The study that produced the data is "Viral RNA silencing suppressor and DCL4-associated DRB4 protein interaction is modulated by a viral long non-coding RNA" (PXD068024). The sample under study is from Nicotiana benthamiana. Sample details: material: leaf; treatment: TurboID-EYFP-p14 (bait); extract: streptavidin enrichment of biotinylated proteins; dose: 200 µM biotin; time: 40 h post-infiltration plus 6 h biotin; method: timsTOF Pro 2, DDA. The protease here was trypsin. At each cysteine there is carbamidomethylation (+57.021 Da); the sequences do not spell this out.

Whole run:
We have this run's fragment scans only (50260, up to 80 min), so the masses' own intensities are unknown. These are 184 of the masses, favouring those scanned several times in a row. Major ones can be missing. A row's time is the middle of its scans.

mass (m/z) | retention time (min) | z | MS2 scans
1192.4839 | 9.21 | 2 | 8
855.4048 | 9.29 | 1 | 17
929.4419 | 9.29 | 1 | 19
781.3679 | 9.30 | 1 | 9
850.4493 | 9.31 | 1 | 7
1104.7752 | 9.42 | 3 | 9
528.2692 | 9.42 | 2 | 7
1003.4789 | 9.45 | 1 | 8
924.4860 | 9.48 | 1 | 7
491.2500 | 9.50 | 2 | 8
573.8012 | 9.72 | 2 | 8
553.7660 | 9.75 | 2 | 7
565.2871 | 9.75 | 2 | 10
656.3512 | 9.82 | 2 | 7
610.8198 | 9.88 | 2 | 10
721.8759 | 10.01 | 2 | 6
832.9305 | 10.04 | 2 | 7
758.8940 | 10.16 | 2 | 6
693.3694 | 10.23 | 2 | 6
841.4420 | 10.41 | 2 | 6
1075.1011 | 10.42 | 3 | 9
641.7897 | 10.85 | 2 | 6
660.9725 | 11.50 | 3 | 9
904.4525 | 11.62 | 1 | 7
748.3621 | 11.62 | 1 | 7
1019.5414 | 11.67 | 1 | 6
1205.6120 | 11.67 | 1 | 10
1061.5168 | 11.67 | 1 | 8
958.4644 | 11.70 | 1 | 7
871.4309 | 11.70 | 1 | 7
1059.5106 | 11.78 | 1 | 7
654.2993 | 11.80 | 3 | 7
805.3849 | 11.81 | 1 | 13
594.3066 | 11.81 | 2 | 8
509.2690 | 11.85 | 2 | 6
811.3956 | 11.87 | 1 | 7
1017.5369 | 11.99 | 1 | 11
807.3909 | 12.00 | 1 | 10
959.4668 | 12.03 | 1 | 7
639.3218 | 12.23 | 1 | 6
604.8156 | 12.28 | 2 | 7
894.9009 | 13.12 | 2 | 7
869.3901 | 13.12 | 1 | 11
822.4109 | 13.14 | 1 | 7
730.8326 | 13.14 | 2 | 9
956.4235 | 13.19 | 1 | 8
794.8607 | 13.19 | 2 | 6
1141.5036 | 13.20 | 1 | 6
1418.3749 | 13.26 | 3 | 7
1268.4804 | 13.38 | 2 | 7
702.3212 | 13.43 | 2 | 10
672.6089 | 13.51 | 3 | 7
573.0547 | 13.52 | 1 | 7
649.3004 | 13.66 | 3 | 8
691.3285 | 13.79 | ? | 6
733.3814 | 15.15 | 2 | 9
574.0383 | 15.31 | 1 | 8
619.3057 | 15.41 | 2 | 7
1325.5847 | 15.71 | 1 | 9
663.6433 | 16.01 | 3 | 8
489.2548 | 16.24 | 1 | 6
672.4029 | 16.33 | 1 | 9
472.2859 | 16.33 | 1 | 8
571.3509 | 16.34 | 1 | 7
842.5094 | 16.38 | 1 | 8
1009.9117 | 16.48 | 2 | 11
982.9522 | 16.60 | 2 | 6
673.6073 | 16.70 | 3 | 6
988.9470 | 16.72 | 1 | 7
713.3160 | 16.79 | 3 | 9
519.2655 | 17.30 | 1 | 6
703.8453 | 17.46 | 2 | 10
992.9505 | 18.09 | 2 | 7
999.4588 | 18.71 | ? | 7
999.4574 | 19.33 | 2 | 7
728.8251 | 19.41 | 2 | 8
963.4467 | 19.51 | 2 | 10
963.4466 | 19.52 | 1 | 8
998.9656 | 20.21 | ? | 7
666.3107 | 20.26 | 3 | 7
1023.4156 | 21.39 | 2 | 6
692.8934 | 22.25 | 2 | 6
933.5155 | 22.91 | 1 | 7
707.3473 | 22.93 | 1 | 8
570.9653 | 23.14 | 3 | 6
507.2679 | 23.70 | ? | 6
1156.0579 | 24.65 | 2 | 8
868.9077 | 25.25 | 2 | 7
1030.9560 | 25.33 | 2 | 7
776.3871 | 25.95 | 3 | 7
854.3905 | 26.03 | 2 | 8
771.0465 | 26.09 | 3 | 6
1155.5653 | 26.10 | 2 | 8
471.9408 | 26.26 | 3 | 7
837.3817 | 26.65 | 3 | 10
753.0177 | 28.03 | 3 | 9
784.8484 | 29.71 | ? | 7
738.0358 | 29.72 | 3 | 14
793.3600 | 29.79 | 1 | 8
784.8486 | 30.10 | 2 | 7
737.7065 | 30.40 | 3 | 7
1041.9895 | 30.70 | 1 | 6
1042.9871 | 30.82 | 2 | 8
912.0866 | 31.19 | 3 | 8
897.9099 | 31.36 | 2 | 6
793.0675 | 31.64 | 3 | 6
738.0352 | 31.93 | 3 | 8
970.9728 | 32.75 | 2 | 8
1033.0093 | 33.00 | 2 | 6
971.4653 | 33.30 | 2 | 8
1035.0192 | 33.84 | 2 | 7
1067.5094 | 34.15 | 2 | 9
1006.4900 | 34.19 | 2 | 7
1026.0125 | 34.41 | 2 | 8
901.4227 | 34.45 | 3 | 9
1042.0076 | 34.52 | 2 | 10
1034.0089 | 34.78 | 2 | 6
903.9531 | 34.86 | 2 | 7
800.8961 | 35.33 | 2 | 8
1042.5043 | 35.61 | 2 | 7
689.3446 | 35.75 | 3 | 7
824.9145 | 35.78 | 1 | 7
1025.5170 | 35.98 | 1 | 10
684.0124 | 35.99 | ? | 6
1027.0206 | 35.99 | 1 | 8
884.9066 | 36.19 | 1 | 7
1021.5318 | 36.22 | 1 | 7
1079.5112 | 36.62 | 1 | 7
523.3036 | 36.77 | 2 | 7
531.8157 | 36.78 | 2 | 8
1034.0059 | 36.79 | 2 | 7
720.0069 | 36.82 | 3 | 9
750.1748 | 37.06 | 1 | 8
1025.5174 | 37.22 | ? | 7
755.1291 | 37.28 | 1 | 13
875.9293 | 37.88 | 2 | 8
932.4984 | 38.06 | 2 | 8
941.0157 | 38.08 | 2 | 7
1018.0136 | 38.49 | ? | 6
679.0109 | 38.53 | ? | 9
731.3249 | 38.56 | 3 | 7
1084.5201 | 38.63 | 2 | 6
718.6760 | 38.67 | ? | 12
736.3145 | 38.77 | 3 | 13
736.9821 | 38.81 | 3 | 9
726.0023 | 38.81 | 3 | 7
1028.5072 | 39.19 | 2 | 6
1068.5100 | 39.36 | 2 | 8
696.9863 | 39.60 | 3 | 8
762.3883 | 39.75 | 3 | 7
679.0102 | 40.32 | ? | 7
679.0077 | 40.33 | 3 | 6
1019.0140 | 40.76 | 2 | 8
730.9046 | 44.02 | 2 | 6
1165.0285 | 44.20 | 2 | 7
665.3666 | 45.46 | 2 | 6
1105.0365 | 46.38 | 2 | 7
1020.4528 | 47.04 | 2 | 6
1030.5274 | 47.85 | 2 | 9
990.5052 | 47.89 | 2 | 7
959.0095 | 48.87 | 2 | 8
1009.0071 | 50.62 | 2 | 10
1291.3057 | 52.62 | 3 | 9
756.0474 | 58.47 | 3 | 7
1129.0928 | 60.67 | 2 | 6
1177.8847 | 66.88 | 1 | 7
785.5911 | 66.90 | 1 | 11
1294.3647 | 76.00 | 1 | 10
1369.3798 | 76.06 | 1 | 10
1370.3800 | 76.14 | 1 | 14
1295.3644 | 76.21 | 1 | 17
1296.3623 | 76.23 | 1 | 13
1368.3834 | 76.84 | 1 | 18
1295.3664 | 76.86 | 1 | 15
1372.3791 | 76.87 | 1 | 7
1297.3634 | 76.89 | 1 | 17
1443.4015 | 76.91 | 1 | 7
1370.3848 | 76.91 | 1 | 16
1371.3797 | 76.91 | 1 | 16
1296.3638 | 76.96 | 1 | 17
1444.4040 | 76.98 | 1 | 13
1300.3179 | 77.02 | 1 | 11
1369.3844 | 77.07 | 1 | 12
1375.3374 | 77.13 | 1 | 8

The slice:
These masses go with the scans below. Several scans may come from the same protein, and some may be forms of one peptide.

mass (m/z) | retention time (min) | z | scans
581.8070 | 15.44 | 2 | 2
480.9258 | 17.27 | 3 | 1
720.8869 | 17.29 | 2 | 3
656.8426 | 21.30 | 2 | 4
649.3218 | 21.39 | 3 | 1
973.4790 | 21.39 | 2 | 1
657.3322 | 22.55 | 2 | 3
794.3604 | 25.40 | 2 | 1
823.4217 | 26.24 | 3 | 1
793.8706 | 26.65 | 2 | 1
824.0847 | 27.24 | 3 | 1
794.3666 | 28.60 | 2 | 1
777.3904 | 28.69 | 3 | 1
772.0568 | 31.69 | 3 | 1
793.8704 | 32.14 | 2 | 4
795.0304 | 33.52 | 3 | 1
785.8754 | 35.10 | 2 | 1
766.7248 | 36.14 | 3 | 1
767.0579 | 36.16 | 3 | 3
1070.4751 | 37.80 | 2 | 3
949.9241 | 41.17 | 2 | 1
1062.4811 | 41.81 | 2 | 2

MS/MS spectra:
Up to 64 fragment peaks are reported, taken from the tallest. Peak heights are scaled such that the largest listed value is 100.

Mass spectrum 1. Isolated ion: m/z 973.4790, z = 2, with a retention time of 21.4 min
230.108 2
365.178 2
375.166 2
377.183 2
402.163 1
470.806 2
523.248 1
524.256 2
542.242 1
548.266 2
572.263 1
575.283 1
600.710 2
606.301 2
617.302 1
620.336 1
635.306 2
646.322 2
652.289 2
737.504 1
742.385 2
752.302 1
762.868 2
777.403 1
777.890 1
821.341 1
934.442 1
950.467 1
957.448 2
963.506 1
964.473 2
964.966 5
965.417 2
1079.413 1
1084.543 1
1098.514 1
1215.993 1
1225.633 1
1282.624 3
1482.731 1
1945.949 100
First choice: SAAYASIGKYSDALSDAQK
Conf.: 90%
Protein: Hsp70-Hsp90 organizing protein 3-like (LOC107764535, A0AC58TQY0, Nicotiana tabacum)
Peak identities: {"precursor": 1945.949, "precursor-NH3 2+": 964.966, "y12": 1282.624, "y5": 548.266, "b4-H2O": 375.166, "b7-H2O": 646.322, "precursor-H2O 2+": 964.473, "y14": 1482.731, "y15 2+": 777.403, "y9": 934.442}

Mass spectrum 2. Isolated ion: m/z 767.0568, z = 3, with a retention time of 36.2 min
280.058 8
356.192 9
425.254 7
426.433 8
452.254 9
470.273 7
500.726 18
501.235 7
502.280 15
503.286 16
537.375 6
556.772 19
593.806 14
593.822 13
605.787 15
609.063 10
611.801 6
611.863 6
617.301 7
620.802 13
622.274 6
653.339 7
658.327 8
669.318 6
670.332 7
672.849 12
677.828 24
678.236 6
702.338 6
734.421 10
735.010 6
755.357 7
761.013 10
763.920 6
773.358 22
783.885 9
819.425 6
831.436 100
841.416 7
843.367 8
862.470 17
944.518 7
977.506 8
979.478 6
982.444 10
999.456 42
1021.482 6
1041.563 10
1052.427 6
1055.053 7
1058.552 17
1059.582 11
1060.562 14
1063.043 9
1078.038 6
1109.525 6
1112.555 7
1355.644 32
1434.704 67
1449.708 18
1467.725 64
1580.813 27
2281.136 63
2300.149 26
First choice: QAKAMQDPEIQNILTDPVMR selected as M+1
Conf.: 99%
Protein: a variant or close relative of Hsp70-Hsp90 organizing protein 3-like (LOC107764535, A0AC58TQY0, Nicotiana tabacum)
Peak identities: {"y7": 831.436, "b13": 1467.725, "b9": 999.456, "b14": 1580.813, "b12 2+": 677.828, "b7": 773.358, "b10 2+": 556.772, "b13-H2O": 1449.708, "y9": 1058.552, "y4 M+1": 503.286, "y4": 502.280, "y10 2+": 593.822, "b11 2+": 620.802, "b9-NH3": 982.444, "int(IQN)": 356.192, "b6": 658.327, "y8": 944.518, "b10": 1112.555, "b7-H2O": 755.357, "y5": 617.301, "b15 2+": 841.416, "b12-NH3 2+": 669.318, "b11-H2O 2+": 611.801}

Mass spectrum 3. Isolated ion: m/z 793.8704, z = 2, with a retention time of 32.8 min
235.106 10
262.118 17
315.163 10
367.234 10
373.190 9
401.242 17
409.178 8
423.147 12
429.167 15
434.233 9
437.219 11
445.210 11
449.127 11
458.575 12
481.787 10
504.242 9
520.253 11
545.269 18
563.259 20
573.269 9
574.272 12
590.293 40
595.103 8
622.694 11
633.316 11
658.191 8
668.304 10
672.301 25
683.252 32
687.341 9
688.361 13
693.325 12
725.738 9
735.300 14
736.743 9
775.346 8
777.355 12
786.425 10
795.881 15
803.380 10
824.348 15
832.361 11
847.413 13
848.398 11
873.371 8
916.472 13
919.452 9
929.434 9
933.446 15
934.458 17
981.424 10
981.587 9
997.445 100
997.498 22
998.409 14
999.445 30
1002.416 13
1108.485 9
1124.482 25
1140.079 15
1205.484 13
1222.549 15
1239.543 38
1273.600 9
First choice: AYLNQPDFVNM[+15.9949]MK
Conf.: 50%
Other possibilities: AYLNQPDFVNMM[+15.9949]K (prob. 40%)
Protein: Hsp70-Hsp90 organizing protein 3-like (LOC107764535, A0AC58TQY0, Nicotiana tabacum)
Peak identities (first sequence): {"y8": 997.445, "b5": 590.293, "y10": 1239.543, "y9 2+": 563.259, "y8-CH4SO": 933.446, "b4-NH3": 445.210, "y11-NH3 2+": 668.304, "b2": 235.106, "b5-NH3": 573.269, "b6": 687.341, "y9-NH3": 1108.485}

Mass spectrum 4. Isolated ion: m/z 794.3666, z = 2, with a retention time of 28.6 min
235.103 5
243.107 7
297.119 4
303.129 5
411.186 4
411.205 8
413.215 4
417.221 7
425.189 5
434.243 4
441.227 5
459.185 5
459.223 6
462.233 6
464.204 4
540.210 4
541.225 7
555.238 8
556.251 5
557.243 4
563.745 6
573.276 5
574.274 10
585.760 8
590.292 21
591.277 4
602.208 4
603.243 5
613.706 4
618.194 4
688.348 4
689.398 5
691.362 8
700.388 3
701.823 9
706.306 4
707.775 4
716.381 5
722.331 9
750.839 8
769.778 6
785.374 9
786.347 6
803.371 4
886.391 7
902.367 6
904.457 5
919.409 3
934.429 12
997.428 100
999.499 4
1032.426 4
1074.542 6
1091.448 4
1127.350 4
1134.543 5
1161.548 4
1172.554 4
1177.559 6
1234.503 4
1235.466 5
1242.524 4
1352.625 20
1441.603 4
First choice: AYLNQPDFVNM[+15.9949]MK selected as M+1
Conf.: 55%
Protein: Hsp70-Hsp90 organizing protein 3-like (LOC107764535, A0AC58TQY0, Nicotiana tabacum), if the peptide is right
Peak identities: {"b5": 590.292, "y11": 1352.625, "b5-NH3 M+1": 574.274, "y6": 785.374, "b4": 462.233, "b5-NH3": 573.276, "y3": 425.189}

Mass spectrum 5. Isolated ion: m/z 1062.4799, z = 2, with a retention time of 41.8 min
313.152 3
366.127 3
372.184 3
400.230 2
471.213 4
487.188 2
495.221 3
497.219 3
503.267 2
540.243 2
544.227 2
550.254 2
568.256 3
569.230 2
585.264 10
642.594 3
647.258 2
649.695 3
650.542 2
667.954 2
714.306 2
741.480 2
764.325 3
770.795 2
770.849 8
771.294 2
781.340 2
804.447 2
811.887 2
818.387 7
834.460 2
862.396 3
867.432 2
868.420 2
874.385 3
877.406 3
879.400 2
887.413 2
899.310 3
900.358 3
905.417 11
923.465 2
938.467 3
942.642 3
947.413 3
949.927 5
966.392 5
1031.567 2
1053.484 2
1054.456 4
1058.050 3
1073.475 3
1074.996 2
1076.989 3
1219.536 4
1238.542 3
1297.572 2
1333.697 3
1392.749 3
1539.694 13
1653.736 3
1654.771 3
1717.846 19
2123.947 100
First choice: GPASSANPFGDAFSGPEMWAK
Conf.: 90%
Protein: Hsp70-Hsp90 organizing protein 3-like (LOC107764535, A0AC58TQY0, Nicotiana tabacum)
Peak identities: {"precursor": 2123.947, "y14": 1539.694, "y8": 905.417, "b7": 585.264, "y7": 818.387, "y18 2+": 949.927, "b13": 1219.536, "b12-H2O": 1054.456, "b6": 471.213, "y15": 1653.736, "y11": 1238.542, "b4": 313.152, "y8-H2O": 887.413, "precursor-H2O 2+": 1053.484}

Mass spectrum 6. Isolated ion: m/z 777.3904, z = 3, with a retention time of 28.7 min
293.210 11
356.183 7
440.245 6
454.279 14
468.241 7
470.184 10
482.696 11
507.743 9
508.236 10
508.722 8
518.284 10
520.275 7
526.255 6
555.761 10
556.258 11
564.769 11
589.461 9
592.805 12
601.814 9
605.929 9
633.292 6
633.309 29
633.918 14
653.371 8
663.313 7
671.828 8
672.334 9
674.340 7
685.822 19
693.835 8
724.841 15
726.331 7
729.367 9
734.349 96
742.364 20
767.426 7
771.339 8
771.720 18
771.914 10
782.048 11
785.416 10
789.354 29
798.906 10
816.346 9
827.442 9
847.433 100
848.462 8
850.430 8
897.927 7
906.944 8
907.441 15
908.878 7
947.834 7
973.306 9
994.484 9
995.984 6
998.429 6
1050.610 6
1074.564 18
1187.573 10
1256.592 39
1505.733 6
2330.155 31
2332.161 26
First choice: QAKAM[+15.9949]QDPEIQNILTDPVM[+15.9949]R
Conf.: 99%
Protein: a variant or close relative of Hsp70-Hsp90 organizing protein 3-like (LOC107764535, A0AC58TQY0, Nicotiana tabacum)
Peak identities: {"y7": 847.433, "y6": 734.349, "b11": 1256.592, "precursor": 2330.155, "b7": 789.354, "y5": 633.309, "b13 2+": 742.364, "b12 2+": 685.822, "y9": 1074.564, "precursor-NH3 3+": 771.720, "b16 2+ M+1": 907.441, "y4-CH4SO": 454.279, "y10-H2O 2+": 592.805, "b10-NH3 2+": 556.258, "b10 2+": 564.769, "b10-H2O 2+": 555.761, "b14 2+": 798.906, "y10 2+": 601.814, "b7-H2O": 771.339, "b16 2+": 906.944, "b9-NH3": 998.429}

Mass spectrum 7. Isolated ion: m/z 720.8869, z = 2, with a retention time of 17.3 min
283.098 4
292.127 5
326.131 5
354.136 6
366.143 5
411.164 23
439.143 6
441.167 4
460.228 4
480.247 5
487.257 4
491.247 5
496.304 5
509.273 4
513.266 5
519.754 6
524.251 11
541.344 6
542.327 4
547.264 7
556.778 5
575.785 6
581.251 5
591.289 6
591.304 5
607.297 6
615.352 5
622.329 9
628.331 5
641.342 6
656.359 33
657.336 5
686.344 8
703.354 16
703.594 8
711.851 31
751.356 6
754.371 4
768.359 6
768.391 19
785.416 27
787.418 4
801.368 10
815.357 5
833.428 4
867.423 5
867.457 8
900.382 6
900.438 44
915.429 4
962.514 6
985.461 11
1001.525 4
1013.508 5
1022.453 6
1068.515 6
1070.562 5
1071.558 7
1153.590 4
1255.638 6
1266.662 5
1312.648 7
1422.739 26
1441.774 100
First choice: KGLEIDPNNEALK
Conf.: 99%
Protein: Hsp70-Hsp90 organizing protein 3-like (LOC107764535, A0AC58TQY0, Nicotiana tabacum)
Peak identities: {"y8": 900.438, "b6": 656.359, "y7": 785.416, "y7-NH3": 768.391, "b8": 867.457, "b10-NH3 2+": 547.264, "b11 2+": 591.289, "b5": 541.344, "y11": 1255.638, "b9 2+": 491.247, "y9": 1013.508, "y11 2+": 628.331}

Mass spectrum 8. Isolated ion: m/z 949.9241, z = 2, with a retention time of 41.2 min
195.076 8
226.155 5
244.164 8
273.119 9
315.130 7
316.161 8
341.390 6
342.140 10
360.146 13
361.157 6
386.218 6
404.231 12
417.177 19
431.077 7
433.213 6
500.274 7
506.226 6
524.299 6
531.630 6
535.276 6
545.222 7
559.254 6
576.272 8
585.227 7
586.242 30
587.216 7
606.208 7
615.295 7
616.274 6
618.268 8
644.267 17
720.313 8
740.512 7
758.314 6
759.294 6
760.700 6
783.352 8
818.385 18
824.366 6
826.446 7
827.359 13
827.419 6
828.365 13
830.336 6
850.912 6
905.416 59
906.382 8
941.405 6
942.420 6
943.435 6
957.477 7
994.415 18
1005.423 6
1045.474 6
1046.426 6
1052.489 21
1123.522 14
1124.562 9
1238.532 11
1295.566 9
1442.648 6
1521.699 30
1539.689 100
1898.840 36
Against scan 5, this peptide measures about 225.11 Da lighter. Shared peaks include that scan's y7, y8, y11 and y14. Shifted by that mass: scan 5's b7 to 360.146 (b4 here), b13 to 994.415 (b10 here).
First choice: SSANPFGDAFSGPEMWAK
Conf.: 99%
Protein: Hsp70-Hsp90 organizing protein 3-like (LOC107764535, A0AC58TQY0, Nicotiana tabacum)
Peak identities: {"y14": 1539.689, "y8": 905.416, "precursor": 1898.840, "y14-H2O": 1521.699, "y9": 1052.489, "int(PFGD)": 417.177, "b10": 994.415, "y7": 818.385, "b7-NH3": 644.267, "y10": 1123.522, "b4": 360.146, "y15 2+": 827.359, "y3": 404.231, "y11": 1238.532, "b4-H2O": 342.140, "y12": 1295.566, "int(SAN)": 273.119, "y13": 1442.648, "b9-NH3": 830.336, "y4": 535.276, "b8-H2O": 758.314, "y3-H2O": 386.218, "precursor-NH3 2+": 941.405, "b8-NH3": 759.294}

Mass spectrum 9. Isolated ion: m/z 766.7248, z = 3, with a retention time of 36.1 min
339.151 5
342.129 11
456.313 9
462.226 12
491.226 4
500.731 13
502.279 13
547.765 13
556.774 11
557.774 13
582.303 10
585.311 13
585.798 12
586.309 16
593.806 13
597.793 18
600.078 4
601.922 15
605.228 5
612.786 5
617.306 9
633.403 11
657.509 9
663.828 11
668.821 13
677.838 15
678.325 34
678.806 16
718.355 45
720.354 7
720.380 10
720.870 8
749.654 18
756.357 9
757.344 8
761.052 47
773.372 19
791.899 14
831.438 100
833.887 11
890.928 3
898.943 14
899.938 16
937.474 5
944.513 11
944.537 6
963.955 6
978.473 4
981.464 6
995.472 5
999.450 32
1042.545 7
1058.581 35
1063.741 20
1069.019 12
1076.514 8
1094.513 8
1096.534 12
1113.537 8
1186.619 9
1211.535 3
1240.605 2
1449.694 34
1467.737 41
First choice: QAKAMQDPEIQNILTDPVMR
Conf.: 90%
Protein: a variant or close relative of Hsp70-Hsp90 organizing protein 3-like (LOC107764535, A0AC58TQY0, Nicotiana tabacum)
Peak identities: {"y7": 831.438, "precursor-NH3 3+": 761.052, "y6": 718.355, "b13": 1467.737, "y9": 1058.581, "b13-H2O": 1449.694, "b9": 999.450, "b7": 773.372, "b12 2+": 677.838, "b16 2+": 898.943, "y10 2+": 593.806, "y4": 502.279, "b10-H2O 2+": 547.765, "y10-NH3 2+": 585.311, "b12-H2O 2+": 668.821, "int(DPE)": 342.129, "b10 2+": 556.774, "y8": 944.513, "y5": 617.306, "y10": 1186.619, "b10-H2O": 1094.513, "b9-H2O": 981.464, "b9-H2O 2+": 491.226, "b11": 1240.605}

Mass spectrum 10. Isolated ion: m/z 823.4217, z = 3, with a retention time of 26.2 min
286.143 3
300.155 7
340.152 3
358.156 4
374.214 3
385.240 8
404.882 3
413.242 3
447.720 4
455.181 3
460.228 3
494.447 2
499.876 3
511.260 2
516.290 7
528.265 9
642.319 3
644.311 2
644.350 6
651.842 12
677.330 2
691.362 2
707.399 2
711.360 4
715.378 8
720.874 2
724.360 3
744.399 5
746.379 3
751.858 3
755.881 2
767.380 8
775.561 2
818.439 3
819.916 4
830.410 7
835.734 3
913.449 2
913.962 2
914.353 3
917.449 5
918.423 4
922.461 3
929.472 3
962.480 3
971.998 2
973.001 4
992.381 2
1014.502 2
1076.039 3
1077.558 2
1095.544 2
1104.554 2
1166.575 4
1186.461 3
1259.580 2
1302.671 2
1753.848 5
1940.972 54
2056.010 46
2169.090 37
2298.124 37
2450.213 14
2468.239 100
First choice: GLEIDPNNEALKSGLSDAQAAQAR
Conf.: 99%
Protein: Hsp70-Hsp90 organizing protein 3-like (LOC107764535, A0AC58TQY0, Nicotiana tabacum)
Peak identities: {"precursor": 2468.239, "y19": 1940.972, "y20": 2056.010, "y21": 2169.090, "y22": 2298.124, "y13 2+": 651.842, "b5": 528.265, "y7": 715.378, "y8": 830.410, "b3": 300.155, "y5": 516.290, "y6": 644.350, "y9": 917.449, "b17": 1753.848, "b16 2+": 819.916, "b11": 1166.575, "b14-NH3 2+": 711.360, "y21-H2O 2+": 1076.039, "b4": 413.242, "y3": 374.214, "y18 2+": 922.461, "y19-NH3 2+": 962.480, "y18-NH3 2+": 913.962, "y13": 1302.671, "b13 2+": 691.362, "y18-H2O 2+": 913.449}

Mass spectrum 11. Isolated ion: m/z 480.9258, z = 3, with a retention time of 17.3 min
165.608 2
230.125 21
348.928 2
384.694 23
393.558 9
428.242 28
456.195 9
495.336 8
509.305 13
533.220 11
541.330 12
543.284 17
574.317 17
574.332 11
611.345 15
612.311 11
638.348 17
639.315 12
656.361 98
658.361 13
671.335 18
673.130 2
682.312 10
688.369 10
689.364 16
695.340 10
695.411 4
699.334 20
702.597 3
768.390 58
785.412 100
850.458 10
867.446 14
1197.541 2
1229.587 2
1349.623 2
Same neutral mass as scan 7, in a different charge state and at about the same time. Shared peaks include scan 7's b6, b8 and y7.
First choice: KGLEIDPNNEALK
Conf.: 90%
Protein: Hsp70-Hsp90 organizing protein 3-like (LOC107764535, A0AC58TQY0, Nicotiana tabacum)
Peak identities: {"y7": 785.412, "b6": 656.361, "y7-NH3": 768.390, "b4": 428.242, "y7-NH3 2+": 384.694, "y6-NH3": 671.335, "b6-H2O": 638.348, "y5": 574.317, "b8": 867.446, "b12-NH3 2+": 639.315, "b5": 541.330, "y6": 688.369}

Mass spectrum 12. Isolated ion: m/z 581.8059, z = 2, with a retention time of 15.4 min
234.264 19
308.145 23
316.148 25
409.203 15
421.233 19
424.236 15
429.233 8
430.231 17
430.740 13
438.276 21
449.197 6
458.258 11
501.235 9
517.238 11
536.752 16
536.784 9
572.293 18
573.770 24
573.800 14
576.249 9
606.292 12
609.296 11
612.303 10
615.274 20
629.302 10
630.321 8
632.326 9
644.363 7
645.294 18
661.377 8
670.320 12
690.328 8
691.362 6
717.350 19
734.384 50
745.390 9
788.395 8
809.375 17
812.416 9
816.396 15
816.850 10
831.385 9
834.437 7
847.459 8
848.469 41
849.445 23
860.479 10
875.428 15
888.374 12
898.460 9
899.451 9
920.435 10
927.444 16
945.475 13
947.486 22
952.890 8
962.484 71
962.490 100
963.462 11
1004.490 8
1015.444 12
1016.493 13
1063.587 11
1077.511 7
First choice: TVDLKSDWAK
Conf.: 99%
Protein: Hsp70-Hsp90 organizing protein 3-like (LOC107764535, A0AC58TQY0, Nicotiana tabacum)
Peak identities: {"y8": 962.490, "y6": 734.384, "b3": 316.148, "y6-NH3": 717.350, "b8-H2O": 927.444, "y7 2+": 424.236, "b8": 945.475, "b9": 1016.493, "y5": 606.292, "int(KSDW)": 517.238, "b4": 429.233, "y7": 847.459, "b6": 644.363}

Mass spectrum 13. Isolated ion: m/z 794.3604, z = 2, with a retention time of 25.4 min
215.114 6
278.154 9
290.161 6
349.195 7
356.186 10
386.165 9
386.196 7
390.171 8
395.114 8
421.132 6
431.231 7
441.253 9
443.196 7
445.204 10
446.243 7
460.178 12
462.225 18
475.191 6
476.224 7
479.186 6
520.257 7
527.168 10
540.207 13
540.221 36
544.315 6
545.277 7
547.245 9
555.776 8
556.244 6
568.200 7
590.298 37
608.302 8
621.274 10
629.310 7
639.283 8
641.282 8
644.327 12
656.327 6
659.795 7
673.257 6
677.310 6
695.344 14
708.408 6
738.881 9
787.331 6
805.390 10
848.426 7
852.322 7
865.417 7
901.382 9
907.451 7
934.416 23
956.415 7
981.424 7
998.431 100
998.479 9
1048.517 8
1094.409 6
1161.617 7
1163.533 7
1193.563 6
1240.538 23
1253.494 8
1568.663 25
First choice: AYLNQPDFVN[+0.9840]M[+15.9949]MK
Conf.: 85%
Other possibilities: AYLNQPDFVN[+0.9840]MM[+15.9949]K (prob. 15%)
Protein: Hsp70-Hsp90 organizing protein 3-like (LOC107764535, A0AC58TQY0, Nicotiana tabacum)
Peak identities (first sequence): {"y8": 998.431, "b5": 590.298, "y4": 540.221, "y10": 1240.538, "b4-NH3": 445.204, "y7": 901.382, "y2": 278.154, "y5": 639.283, "b9": 1048.517, "b10": 1163.533, "y8-NH3": 981.424, "y11 2+": 677.310}

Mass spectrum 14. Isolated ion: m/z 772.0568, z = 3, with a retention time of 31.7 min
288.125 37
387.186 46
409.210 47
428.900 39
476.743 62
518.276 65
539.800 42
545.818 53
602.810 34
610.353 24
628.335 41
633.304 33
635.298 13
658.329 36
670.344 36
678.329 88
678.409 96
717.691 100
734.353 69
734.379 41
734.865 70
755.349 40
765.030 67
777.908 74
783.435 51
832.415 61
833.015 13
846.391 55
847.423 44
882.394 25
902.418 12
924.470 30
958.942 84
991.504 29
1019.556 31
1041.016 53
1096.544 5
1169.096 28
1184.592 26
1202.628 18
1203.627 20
Against scan 6, the neutral mass is about 16.00 Da lighter. Recurring here: that scan's y5, y6 and y7. Shifted by that mass, divided by the ion's charge: scan 6's b13 2+ to 734.379.
First choice: QAKAMQDPEIQNILTDPVM[+15.9949]R
Conf.: 90%
Protein: a variant or close relative of Hsp70-Hsp90 organizing protein 3-like (LOC107764535, A0AC58TQY0, Nicotiana tabacum)
Peak identities: {"y6": 734.353, "y4": 518.276, "b15-H2O 2+": 832.415, "y7-CH4SO": 783.435, "b7 2+": 387.186, "y7": 847.423, "b13 2+": 734.379, "b7-H2O": 755.349, "b6": 658.329, "y5": 633.304, "y10-H2O": 1184.592, "y10 M+1": 1203.627, "y10": 1202.628}

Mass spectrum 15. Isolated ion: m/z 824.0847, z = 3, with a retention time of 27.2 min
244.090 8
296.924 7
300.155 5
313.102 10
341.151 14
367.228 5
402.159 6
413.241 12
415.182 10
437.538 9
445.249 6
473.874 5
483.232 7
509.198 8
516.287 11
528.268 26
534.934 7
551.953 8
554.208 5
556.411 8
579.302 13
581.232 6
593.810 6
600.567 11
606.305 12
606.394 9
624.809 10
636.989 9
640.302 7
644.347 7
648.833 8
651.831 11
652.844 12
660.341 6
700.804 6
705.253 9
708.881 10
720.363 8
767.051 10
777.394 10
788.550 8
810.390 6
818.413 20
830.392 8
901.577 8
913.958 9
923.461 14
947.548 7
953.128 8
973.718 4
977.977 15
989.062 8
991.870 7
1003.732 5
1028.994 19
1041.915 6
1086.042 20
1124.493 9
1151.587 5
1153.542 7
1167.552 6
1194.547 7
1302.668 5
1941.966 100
First choice: GLEIDPN[+0.9840]NEALKSGLSDAQAAQAR selected as M+1
Conf.: 45%
Other possibilities: GLEIDPNN[+0.9840]EALKSGLSDAQAAQAR selected as M+1 (prob. 45%)
Protein: Hsp70-Hsp90 organizing protein 3-like (LOC107764535, A0AC58TQY0, Nicotiana tabacum)
Peak identities (first sequence): {"y19": 1941.966, "b5": 528.268, "y20 2+": 1028.994, "b4": 413.241, "y13 2+": 651.831, "y5": 516.287, "y18-H2O 2+": 913.958, "b14 2+": 720.363, "y6": 644.347, "int(SDAQ)": 402.159, "b11": 1167.552, "y4": 445.249, "b3": 300.155, "y13": 1302.668}

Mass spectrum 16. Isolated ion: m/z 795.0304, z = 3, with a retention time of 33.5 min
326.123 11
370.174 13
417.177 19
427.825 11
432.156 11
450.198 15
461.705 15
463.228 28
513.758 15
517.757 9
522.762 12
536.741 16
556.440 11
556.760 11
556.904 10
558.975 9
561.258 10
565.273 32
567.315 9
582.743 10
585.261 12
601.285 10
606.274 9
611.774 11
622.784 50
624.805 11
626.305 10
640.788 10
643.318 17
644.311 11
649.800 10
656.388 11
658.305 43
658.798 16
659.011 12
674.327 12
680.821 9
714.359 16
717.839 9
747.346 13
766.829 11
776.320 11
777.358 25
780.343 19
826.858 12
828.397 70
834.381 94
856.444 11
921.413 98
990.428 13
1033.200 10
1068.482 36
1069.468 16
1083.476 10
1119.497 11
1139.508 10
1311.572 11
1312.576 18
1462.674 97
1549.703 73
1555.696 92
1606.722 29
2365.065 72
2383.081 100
First choice: SRGPASSANPFGDAFSGPEM[+15.9949]WAK
Conf.: 99%
Protein: Hsp70-Hsp90 organizing protein 3-like (LOC107764535, A0AC58TQY0, Nicotiana tabacum)
Peak identities: {"precursor": 2383.081, "y8": 921.413, "b15": 1462.674, "y7": 834.381, "y14": 1555.696, "b16": 1549.703, "b9": 828.397, "b13 2+": 622.784, "b14 2+": 658.305, "y9": 1068.482, "b12 2+": 565.273, "b17": 1606.722, "b10 2+": 463.228, "y6": 777.358, "int(PFGD)": 417.177, "b7": 643.318, "b8": 714.359, "b20 2+": 990.428, "int(SANP)": 370.174, "y15-NH3 2+": 826.858, "b12-NH3 2+": 556.760, "y12": 1311.572, "y10": 1139.508, "b21 2+": 1083.476, "b14-NH3 2+": 649.800, "y10-H2O 2+": 561.258}

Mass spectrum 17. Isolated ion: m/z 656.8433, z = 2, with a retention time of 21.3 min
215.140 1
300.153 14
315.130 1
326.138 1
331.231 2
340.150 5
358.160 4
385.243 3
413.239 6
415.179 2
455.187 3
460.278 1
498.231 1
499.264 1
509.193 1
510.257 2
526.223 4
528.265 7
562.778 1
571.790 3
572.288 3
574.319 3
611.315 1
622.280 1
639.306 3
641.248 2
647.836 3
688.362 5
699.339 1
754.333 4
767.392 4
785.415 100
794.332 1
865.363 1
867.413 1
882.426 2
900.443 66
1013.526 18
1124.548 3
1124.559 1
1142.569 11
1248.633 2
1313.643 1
Against scan 11, the neutral mass is about 128.08 Da lighter. The peaks in common include scan 11's y5, y6 and y7. Moved by the same mass: that scan's b4 to 300.153 (b3 here), b5 to 413.239 (b4 here), b6 to 528.265 (b5 here).
First choice: GLEIDPNNEALK
Conf.: 99%
Protein: Hsp70-Hsp90 organizing protein 3-like (LOC107764535, A0AC58TQY0, Nicotiana tabacum)
Peak identities: {"y7": 785.415, "y8": 900.443, "y9": 1013.526, "b3": 300.153, "y10": 1142.569, "b5": 528.265, "b4": 413.239, "int(EID-H2O)": 340.150, "y6": 688.362, "int(EID)": 358.160, "int(PNNEA)": 526.223, "precursor-H2O 2+": 647.836, "a4": 385.243, "int(PNNEAL)": 639.306, "int(PNNE)": 455.187, "y10 2+ M+1": 572.288, "y5": 574.319, "y10 2+": 571.790, "b5-H2O": 510.257, "y3": 331.231, "y8-H2O": 882.426, "y4": 460.278, "y10-H2O": 1124.559, "y10-H2O 2+": 562.778, "int(NEA)": 315.130}

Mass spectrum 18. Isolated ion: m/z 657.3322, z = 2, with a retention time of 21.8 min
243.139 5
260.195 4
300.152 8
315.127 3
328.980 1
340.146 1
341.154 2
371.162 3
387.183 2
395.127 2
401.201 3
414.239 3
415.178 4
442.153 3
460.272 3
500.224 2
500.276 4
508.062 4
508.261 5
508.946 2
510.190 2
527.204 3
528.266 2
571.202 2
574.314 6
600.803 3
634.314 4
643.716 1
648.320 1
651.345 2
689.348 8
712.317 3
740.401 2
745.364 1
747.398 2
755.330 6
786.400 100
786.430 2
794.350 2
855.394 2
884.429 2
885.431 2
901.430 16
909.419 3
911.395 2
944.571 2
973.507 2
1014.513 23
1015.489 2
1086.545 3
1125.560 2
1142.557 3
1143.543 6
Compared with scan 17, the neutral mass is about 0.98 Da heavier. The peaks in common include scan 17's b3, b5, y4 and y5. Moved by the same mass: scan 17's y6 to 689.348, y7 to 786.400, y8 to 901.430, y9 to 1014.513, y10 to 1143.543.
First choice: GLEIDPN[+0.9840]NEALK
Conf.: 95%
Protein: Hsp70-Hsp90 organizing protein 3-like (LOC107764535, A0AC58TQY0, Nicotiana tabacum)
Peak identities: {"y7": 786.400, "y9": 1014.513, "y8": 901.430, "b3": 300.152, "y6": 689.348, "y5": 574.314, "y10": 1143.543, "y2": 260.195, "int(PN[+0.9840]NEA)": 527.204, "int(NEA)": 315.127, "y4": 460.272, "int(DPN[+0.9840]N)": 442.153, "b5": 528.266, "y10-H2O": 1125.560, "precursor-H2O 2+": 648.320}

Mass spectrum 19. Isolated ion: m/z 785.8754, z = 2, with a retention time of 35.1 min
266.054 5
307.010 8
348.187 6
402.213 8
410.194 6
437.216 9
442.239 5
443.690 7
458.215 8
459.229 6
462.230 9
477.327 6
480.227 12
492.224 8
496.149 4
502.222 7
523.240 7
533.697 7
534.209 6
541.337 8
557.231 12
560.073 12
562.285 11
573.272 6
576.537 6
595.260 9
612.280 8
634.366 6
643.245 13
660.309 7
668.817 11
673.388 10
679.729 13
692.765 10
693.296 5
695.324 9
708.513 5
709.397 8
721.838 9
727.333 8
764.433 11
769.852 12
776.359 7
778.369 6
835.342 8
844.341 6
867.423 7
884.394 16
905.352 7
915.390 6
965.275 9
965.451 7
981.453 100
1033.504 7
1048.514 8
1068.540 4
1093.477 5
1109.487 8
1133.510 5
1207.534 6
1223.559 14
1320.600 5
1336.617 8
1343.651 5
Relative to scan 13, this peptide measures about 16.97 Da lighter. Recurring here: that scan's b9. Shifted by that mass, divided by the ion's charge: scan 13's y4 to 523.240, y7 to 884.394, y8 to 981.453, y10 to 1223.559, y11 2+ to 668.817.
First choice: AYLNQPDFVNMMK
Conf.: 99%
Protein: Hsp70-Hsp90 organizing protein 3-like (LOC107764535, A0AC58TQY0, Nicotiana tabacum)
Peak identities: {"y8": 981.453, "y7": 884.394, "y10": 1223.559, "y11 2+": 668.817, "b4": 462.230, "y11": 1336.617, "y10 2+": 612.280, "int(FVNM)": 492.224, "b9": 1048.514, "y4": 523.240, "y11-NH3 2+": 660.309, "b3": 348.187, "b5-NH3": 573.272}

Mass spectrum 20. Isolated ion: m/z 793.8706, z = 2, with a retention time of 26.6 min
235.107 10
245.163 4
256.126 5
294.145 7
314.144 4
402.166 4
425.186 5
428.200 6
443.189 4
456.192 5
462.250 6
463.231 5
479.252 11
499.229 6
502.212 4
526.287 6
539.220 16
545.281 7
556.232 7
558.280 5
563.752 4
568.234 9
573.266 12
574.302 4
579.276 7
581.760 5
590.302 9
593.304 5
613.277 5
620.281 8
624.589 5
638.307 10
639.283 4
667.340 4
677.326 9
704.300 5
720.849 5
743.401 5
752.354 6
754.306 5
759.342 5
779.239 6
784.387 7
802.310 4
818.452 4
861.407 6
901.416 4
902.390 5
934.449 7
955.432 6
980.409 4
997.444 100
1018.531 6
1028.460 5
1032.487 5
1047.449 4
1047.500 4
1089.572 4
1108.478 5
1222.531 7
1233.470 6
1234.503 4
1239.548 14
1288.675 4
Against scan 13, this peptide measures about 0.98 Da lighter. Recurring here: scan 13's b5. Moved by the same mass: that scan's y5 to 638.307, y8 to 997.444, y10 to 1239.548.
First choice: AYLNQPDFVNMM[+15.9949]K
Conf.: 75%
Other possibilities: AYLNQPDFVNM[+15.9949]MK (prob. 20%)
Protein: Hsp70-Hsp90 organizing protein 3-like (LOC107764535, A0AC58TQY0, Nicotiana tabacum)
Peak identities (first sequence): {"y8": 997.444, "y10": 1239.548, "b5-NH3": 573.266, "y5": 638.307, "b2": 235.107, "b5": 590.302, "y10 2+": 620.281, "y10-NH3": 1222.531, "y2": 294.145, "y8 2+": 499.229, "y9-NH3": 1108.478, "y3": 425.186, "y8-NH3": 980.409, "y5-CH4SO": 574.302}

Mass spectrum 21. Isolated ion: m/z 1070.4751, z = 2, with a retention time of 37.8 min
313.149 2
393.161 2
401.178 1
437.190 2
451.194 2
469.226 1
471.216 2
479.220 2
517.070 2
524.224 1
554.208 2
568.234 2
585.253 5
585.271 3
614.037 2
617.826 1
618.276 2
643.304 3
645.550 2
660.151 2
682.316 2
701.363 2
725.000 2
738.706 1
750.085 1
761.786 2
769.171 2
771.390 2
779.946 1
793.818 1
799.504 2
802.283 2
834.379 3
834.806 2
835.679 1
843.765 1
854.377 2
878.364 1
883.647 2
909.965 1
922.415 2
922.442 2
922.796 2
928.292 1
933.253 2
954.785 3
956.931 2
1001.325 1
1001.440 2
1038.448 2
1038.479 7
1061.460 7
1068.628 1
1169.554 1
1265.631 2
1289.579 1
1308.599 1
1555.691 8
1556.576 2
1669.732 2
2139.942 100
Relative to scan 5, the neutral mass is about 15.99 Da heavier. The peaks in common include that scan's b4, b6 and b7. Moved by the same mass: scan 5's y7 to 834.379, y14 to 1555.691, y15 to 1669.732.
First choice: GPASSANPFGDAFSGPEM[+15.9949]WAK
Conf.: 90%
Protein: Hsp70-Hsp90 organizing protein 3-like (LOC107764535, A0AC58TQY0, Nicotiana tabacum)
Peak identities: {"precursor": 2139.942, "y14": 1555.691, "precursor-CH4SO 2+": 1038.479, "precursor-H2O 2+": 1061.460, "y7": 834.379, "b7": 585.271, "y15": 1669.732, "b7-NH3": 568.234, "b4": 313.149, "b6": 471.216, "b11": 1001.440, "b8": 682.316}

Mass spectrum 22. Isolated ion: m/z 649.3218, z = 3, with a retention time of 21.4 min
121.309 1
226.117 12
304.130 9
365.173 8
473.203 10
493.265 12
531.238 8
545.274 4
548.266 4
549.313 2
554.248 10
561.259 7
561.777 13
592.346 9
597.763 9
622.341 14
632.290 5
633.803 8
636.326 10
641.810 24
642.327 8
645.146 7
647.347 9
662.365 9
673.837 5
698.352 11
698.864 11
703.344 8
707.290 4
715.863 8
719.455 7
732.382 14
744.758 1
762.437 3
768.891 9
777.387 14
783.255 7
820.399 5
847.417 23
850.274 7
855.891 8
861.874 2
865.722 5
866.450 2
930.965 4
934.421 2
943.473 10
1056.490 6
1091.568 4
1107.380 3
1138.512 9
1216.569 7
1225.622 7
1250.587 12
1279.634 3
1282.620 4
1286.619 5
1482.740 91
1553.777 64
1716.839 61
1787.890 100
Same neutral mass as scan 1, at another charge and at about the same time. Shared peaks include scan 1's y5, y12, y14 and y15 2+.
First choice: SAAYASIGKYSDALSDAQK
Conf.: 99%
Protein: Hsp70-Hsp90 organizing protein 3-like (LOC107764535, A0AC58TQY0, Nicotiana tabacum)
Peak identities: {"y17": 1787.890, "y14": 1482.740, "y15": 1553.777, "y16": 1716.839, "y12 2+": 641.810, "y8": 847.417, "y7": 732.382, "y15 2+": 777.387, "y13 2+": 698.352, "y15-NH3 2+": 768.891, "b8-H2O": 703.344, "y5-NH3": 531.238, "y11": 1225.622, "y12": 1282.620, "y5": 548.266}

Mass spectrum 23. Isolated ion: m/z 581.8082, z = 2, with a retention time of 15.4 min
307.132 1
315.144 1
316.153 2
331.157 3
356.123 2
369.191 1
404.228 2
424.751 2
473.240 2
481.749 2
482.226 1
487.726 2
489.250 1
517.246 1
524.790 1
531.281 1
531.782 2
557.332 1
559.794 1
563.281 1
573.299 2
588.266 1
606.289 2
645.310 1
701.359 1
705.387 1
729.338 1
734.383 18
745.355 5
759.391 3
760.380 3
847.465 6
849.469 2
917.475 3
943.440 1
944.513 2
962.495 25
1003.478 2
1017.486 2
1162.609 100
Same precursor as scan 12 and at about the same time. The peaks in common include that scan's b3, y5, y6, y7 and y8.
First choice: TVDLKSDWAK
Conf.: 99%
Protein: Hsp70-Hsp90 organizing protein 3-like (LOC107764535, A0AC58TQY0, Nicotiana tabacum)
Peak identities: {"precursor": 1162.609, "y8": 962.495, "y6": 734.383, "y7": 847.465, "b7": 759.391, "y5": 606.289, "precursor-NH3 2+": 573.299, "b8 2+": 473.240, "y3": 404.228, "y8 2+": 481.749, "b3": 316.153, "y9 2+ M+1": 531.782, "y5-H2O": 588.266, "y9 2+": 531.281, "b5": 557.332}

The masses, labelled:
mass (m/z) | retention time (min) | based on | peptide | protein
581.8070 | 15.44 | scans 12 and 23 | TVDLKSDWAK | Hsp70-Hsp90 organizing protein 3-like (A0AC58TQY0)
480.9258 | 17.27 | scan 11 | KGLEIDPNNEALK | Hsp70-Hsp90 organizing protein 3-like (A0AC58TQY0)
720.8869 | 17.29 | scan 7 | KGLEIDPNNEALK | Hsp70-Hsp90 organizing protein 3-like (A0AC58TQY0)
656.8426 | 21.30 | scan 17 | GLEIDPNNEALK | Hsp70-Hsp90 organizing protein 3-like (A0AC58TQY0)
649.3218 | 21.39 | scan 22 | SAAYASIGKYSDALSDAQK | Hsp70-Hsp90 organizing protein 3-like (A0AC58TQY0)
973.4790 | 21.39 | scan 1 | SAAYASIGKYSDALSDAQK | Hsp70-Hsp90 organizing protein 3-like (A0AC58TQY0)
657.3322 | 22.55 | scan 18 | GLEIDPN[+0.9840]NEALK | Hsp70-Hsp90 organizing protein 3-like (A0AC58TQY0)
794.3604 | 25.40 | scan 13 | AYLNQPDFVN[+0.9840]M[+15.9949]MK (site uncertain) | Hsp70-Hsp90 organizing protein 3-like (A0AC58TQY0)
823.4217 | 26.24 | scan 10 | GLEIDPNNEALKSGLSDAQAAQAR | Hsp70-Hsp90 organizing protein 3-like (A0AC58TQY0)
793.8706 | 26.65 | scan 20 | AYLNQPDFVNMM[+15.9949]K (site uncertain) | Hsp70-Hsp90 organizing protein 3-like (A0AC58TQY0)
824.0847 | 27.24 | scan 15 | GLEIDPN[+0.9840]NEALKSGLSDAQAAQAR selected as M+1 (uncertain) | Hsp70-Hsp90 organizing protein 3-like (A0AC58TQY0)
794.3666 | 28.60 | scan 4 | AYLNQPDFVNM[+15.9949]MK selected as M+1 (uncertain) | Hsp70-Hsp90 organizing protein 3-like (A0AC58TQY0), if the peptide is right
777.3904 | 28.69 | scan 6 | QAKAM[+15.9949]QDPEIQNILTDPVM[+15.9949]R | a variant or close relative of Hsp70-Hsp90 organizing protein 3-like (A0AC58TQY0)
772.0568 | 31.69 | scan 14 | QAKAMQDPEIQNILTDPVM[+15.9949]R | a variant or close relative of Hsp70-Hsp90 organizing protein 3-like (A0AC58TQY0)
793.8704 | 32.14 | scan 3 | AYLNQPDFVNM[+15.9949]MK (site uncertain) | Hsp70-Hsp90 organizing protein 3-like (A0AC58TQY0)
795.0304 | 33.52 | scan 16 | SRGPASSANPFGDAFSGPEM[+15.9949]WAK | Hsp70-Hsp90 organizing protein 3-like (A0AC58TQY0)
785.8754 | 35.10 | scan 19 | AYLNQPDFVNMMK | Hsp70-Hsp90 organizing protein 3-like (A0AC58TQY0)
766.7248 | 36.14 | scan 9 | QAKAMQDPEIQNILTDPVMR | a variant or close relative of Hsp70-Hsp90 organizing protein 3-like (A0AC58TQY0)
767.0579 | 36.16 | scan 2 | QAKAMQDPEIQNILTDPVMR selected as M+1 | a variant or close relative of Hsp70-Hsp90 organizing protein 3-like (A0AC58TQY0)
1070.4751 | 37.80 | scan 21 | GPASSANPFGDAFSGPEM[+15.9949]WAK | Hsp70-Hsp90 organizing protein 3-like (A0AC58TQY0)
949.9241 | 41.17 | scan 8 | SSANPFGDAFSGPEMWAK | Hsp70-Hsp90 organizing protein 3-like (A0AC58TQY0)
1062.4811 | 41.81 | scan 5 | GPASSANPFGDAFSGPEMWAK | Hsp70-Hsp90 organizing protein 3-like (A0AC58TQY0)

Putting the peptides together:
- Scans 1, 2, 3, 5, 6, 7, 8, 9, 10, 11, 12, 13, 14, 15, 16, 17, 18, 19, 20, 21, 22 and 23: 10 peptides of Hsp70-Hsp90 organizing protein 3-like (LOC107764535, A0AC58TQY0, Nicotiana tabacum) or of its close relatives. Scan 4 may belong here too.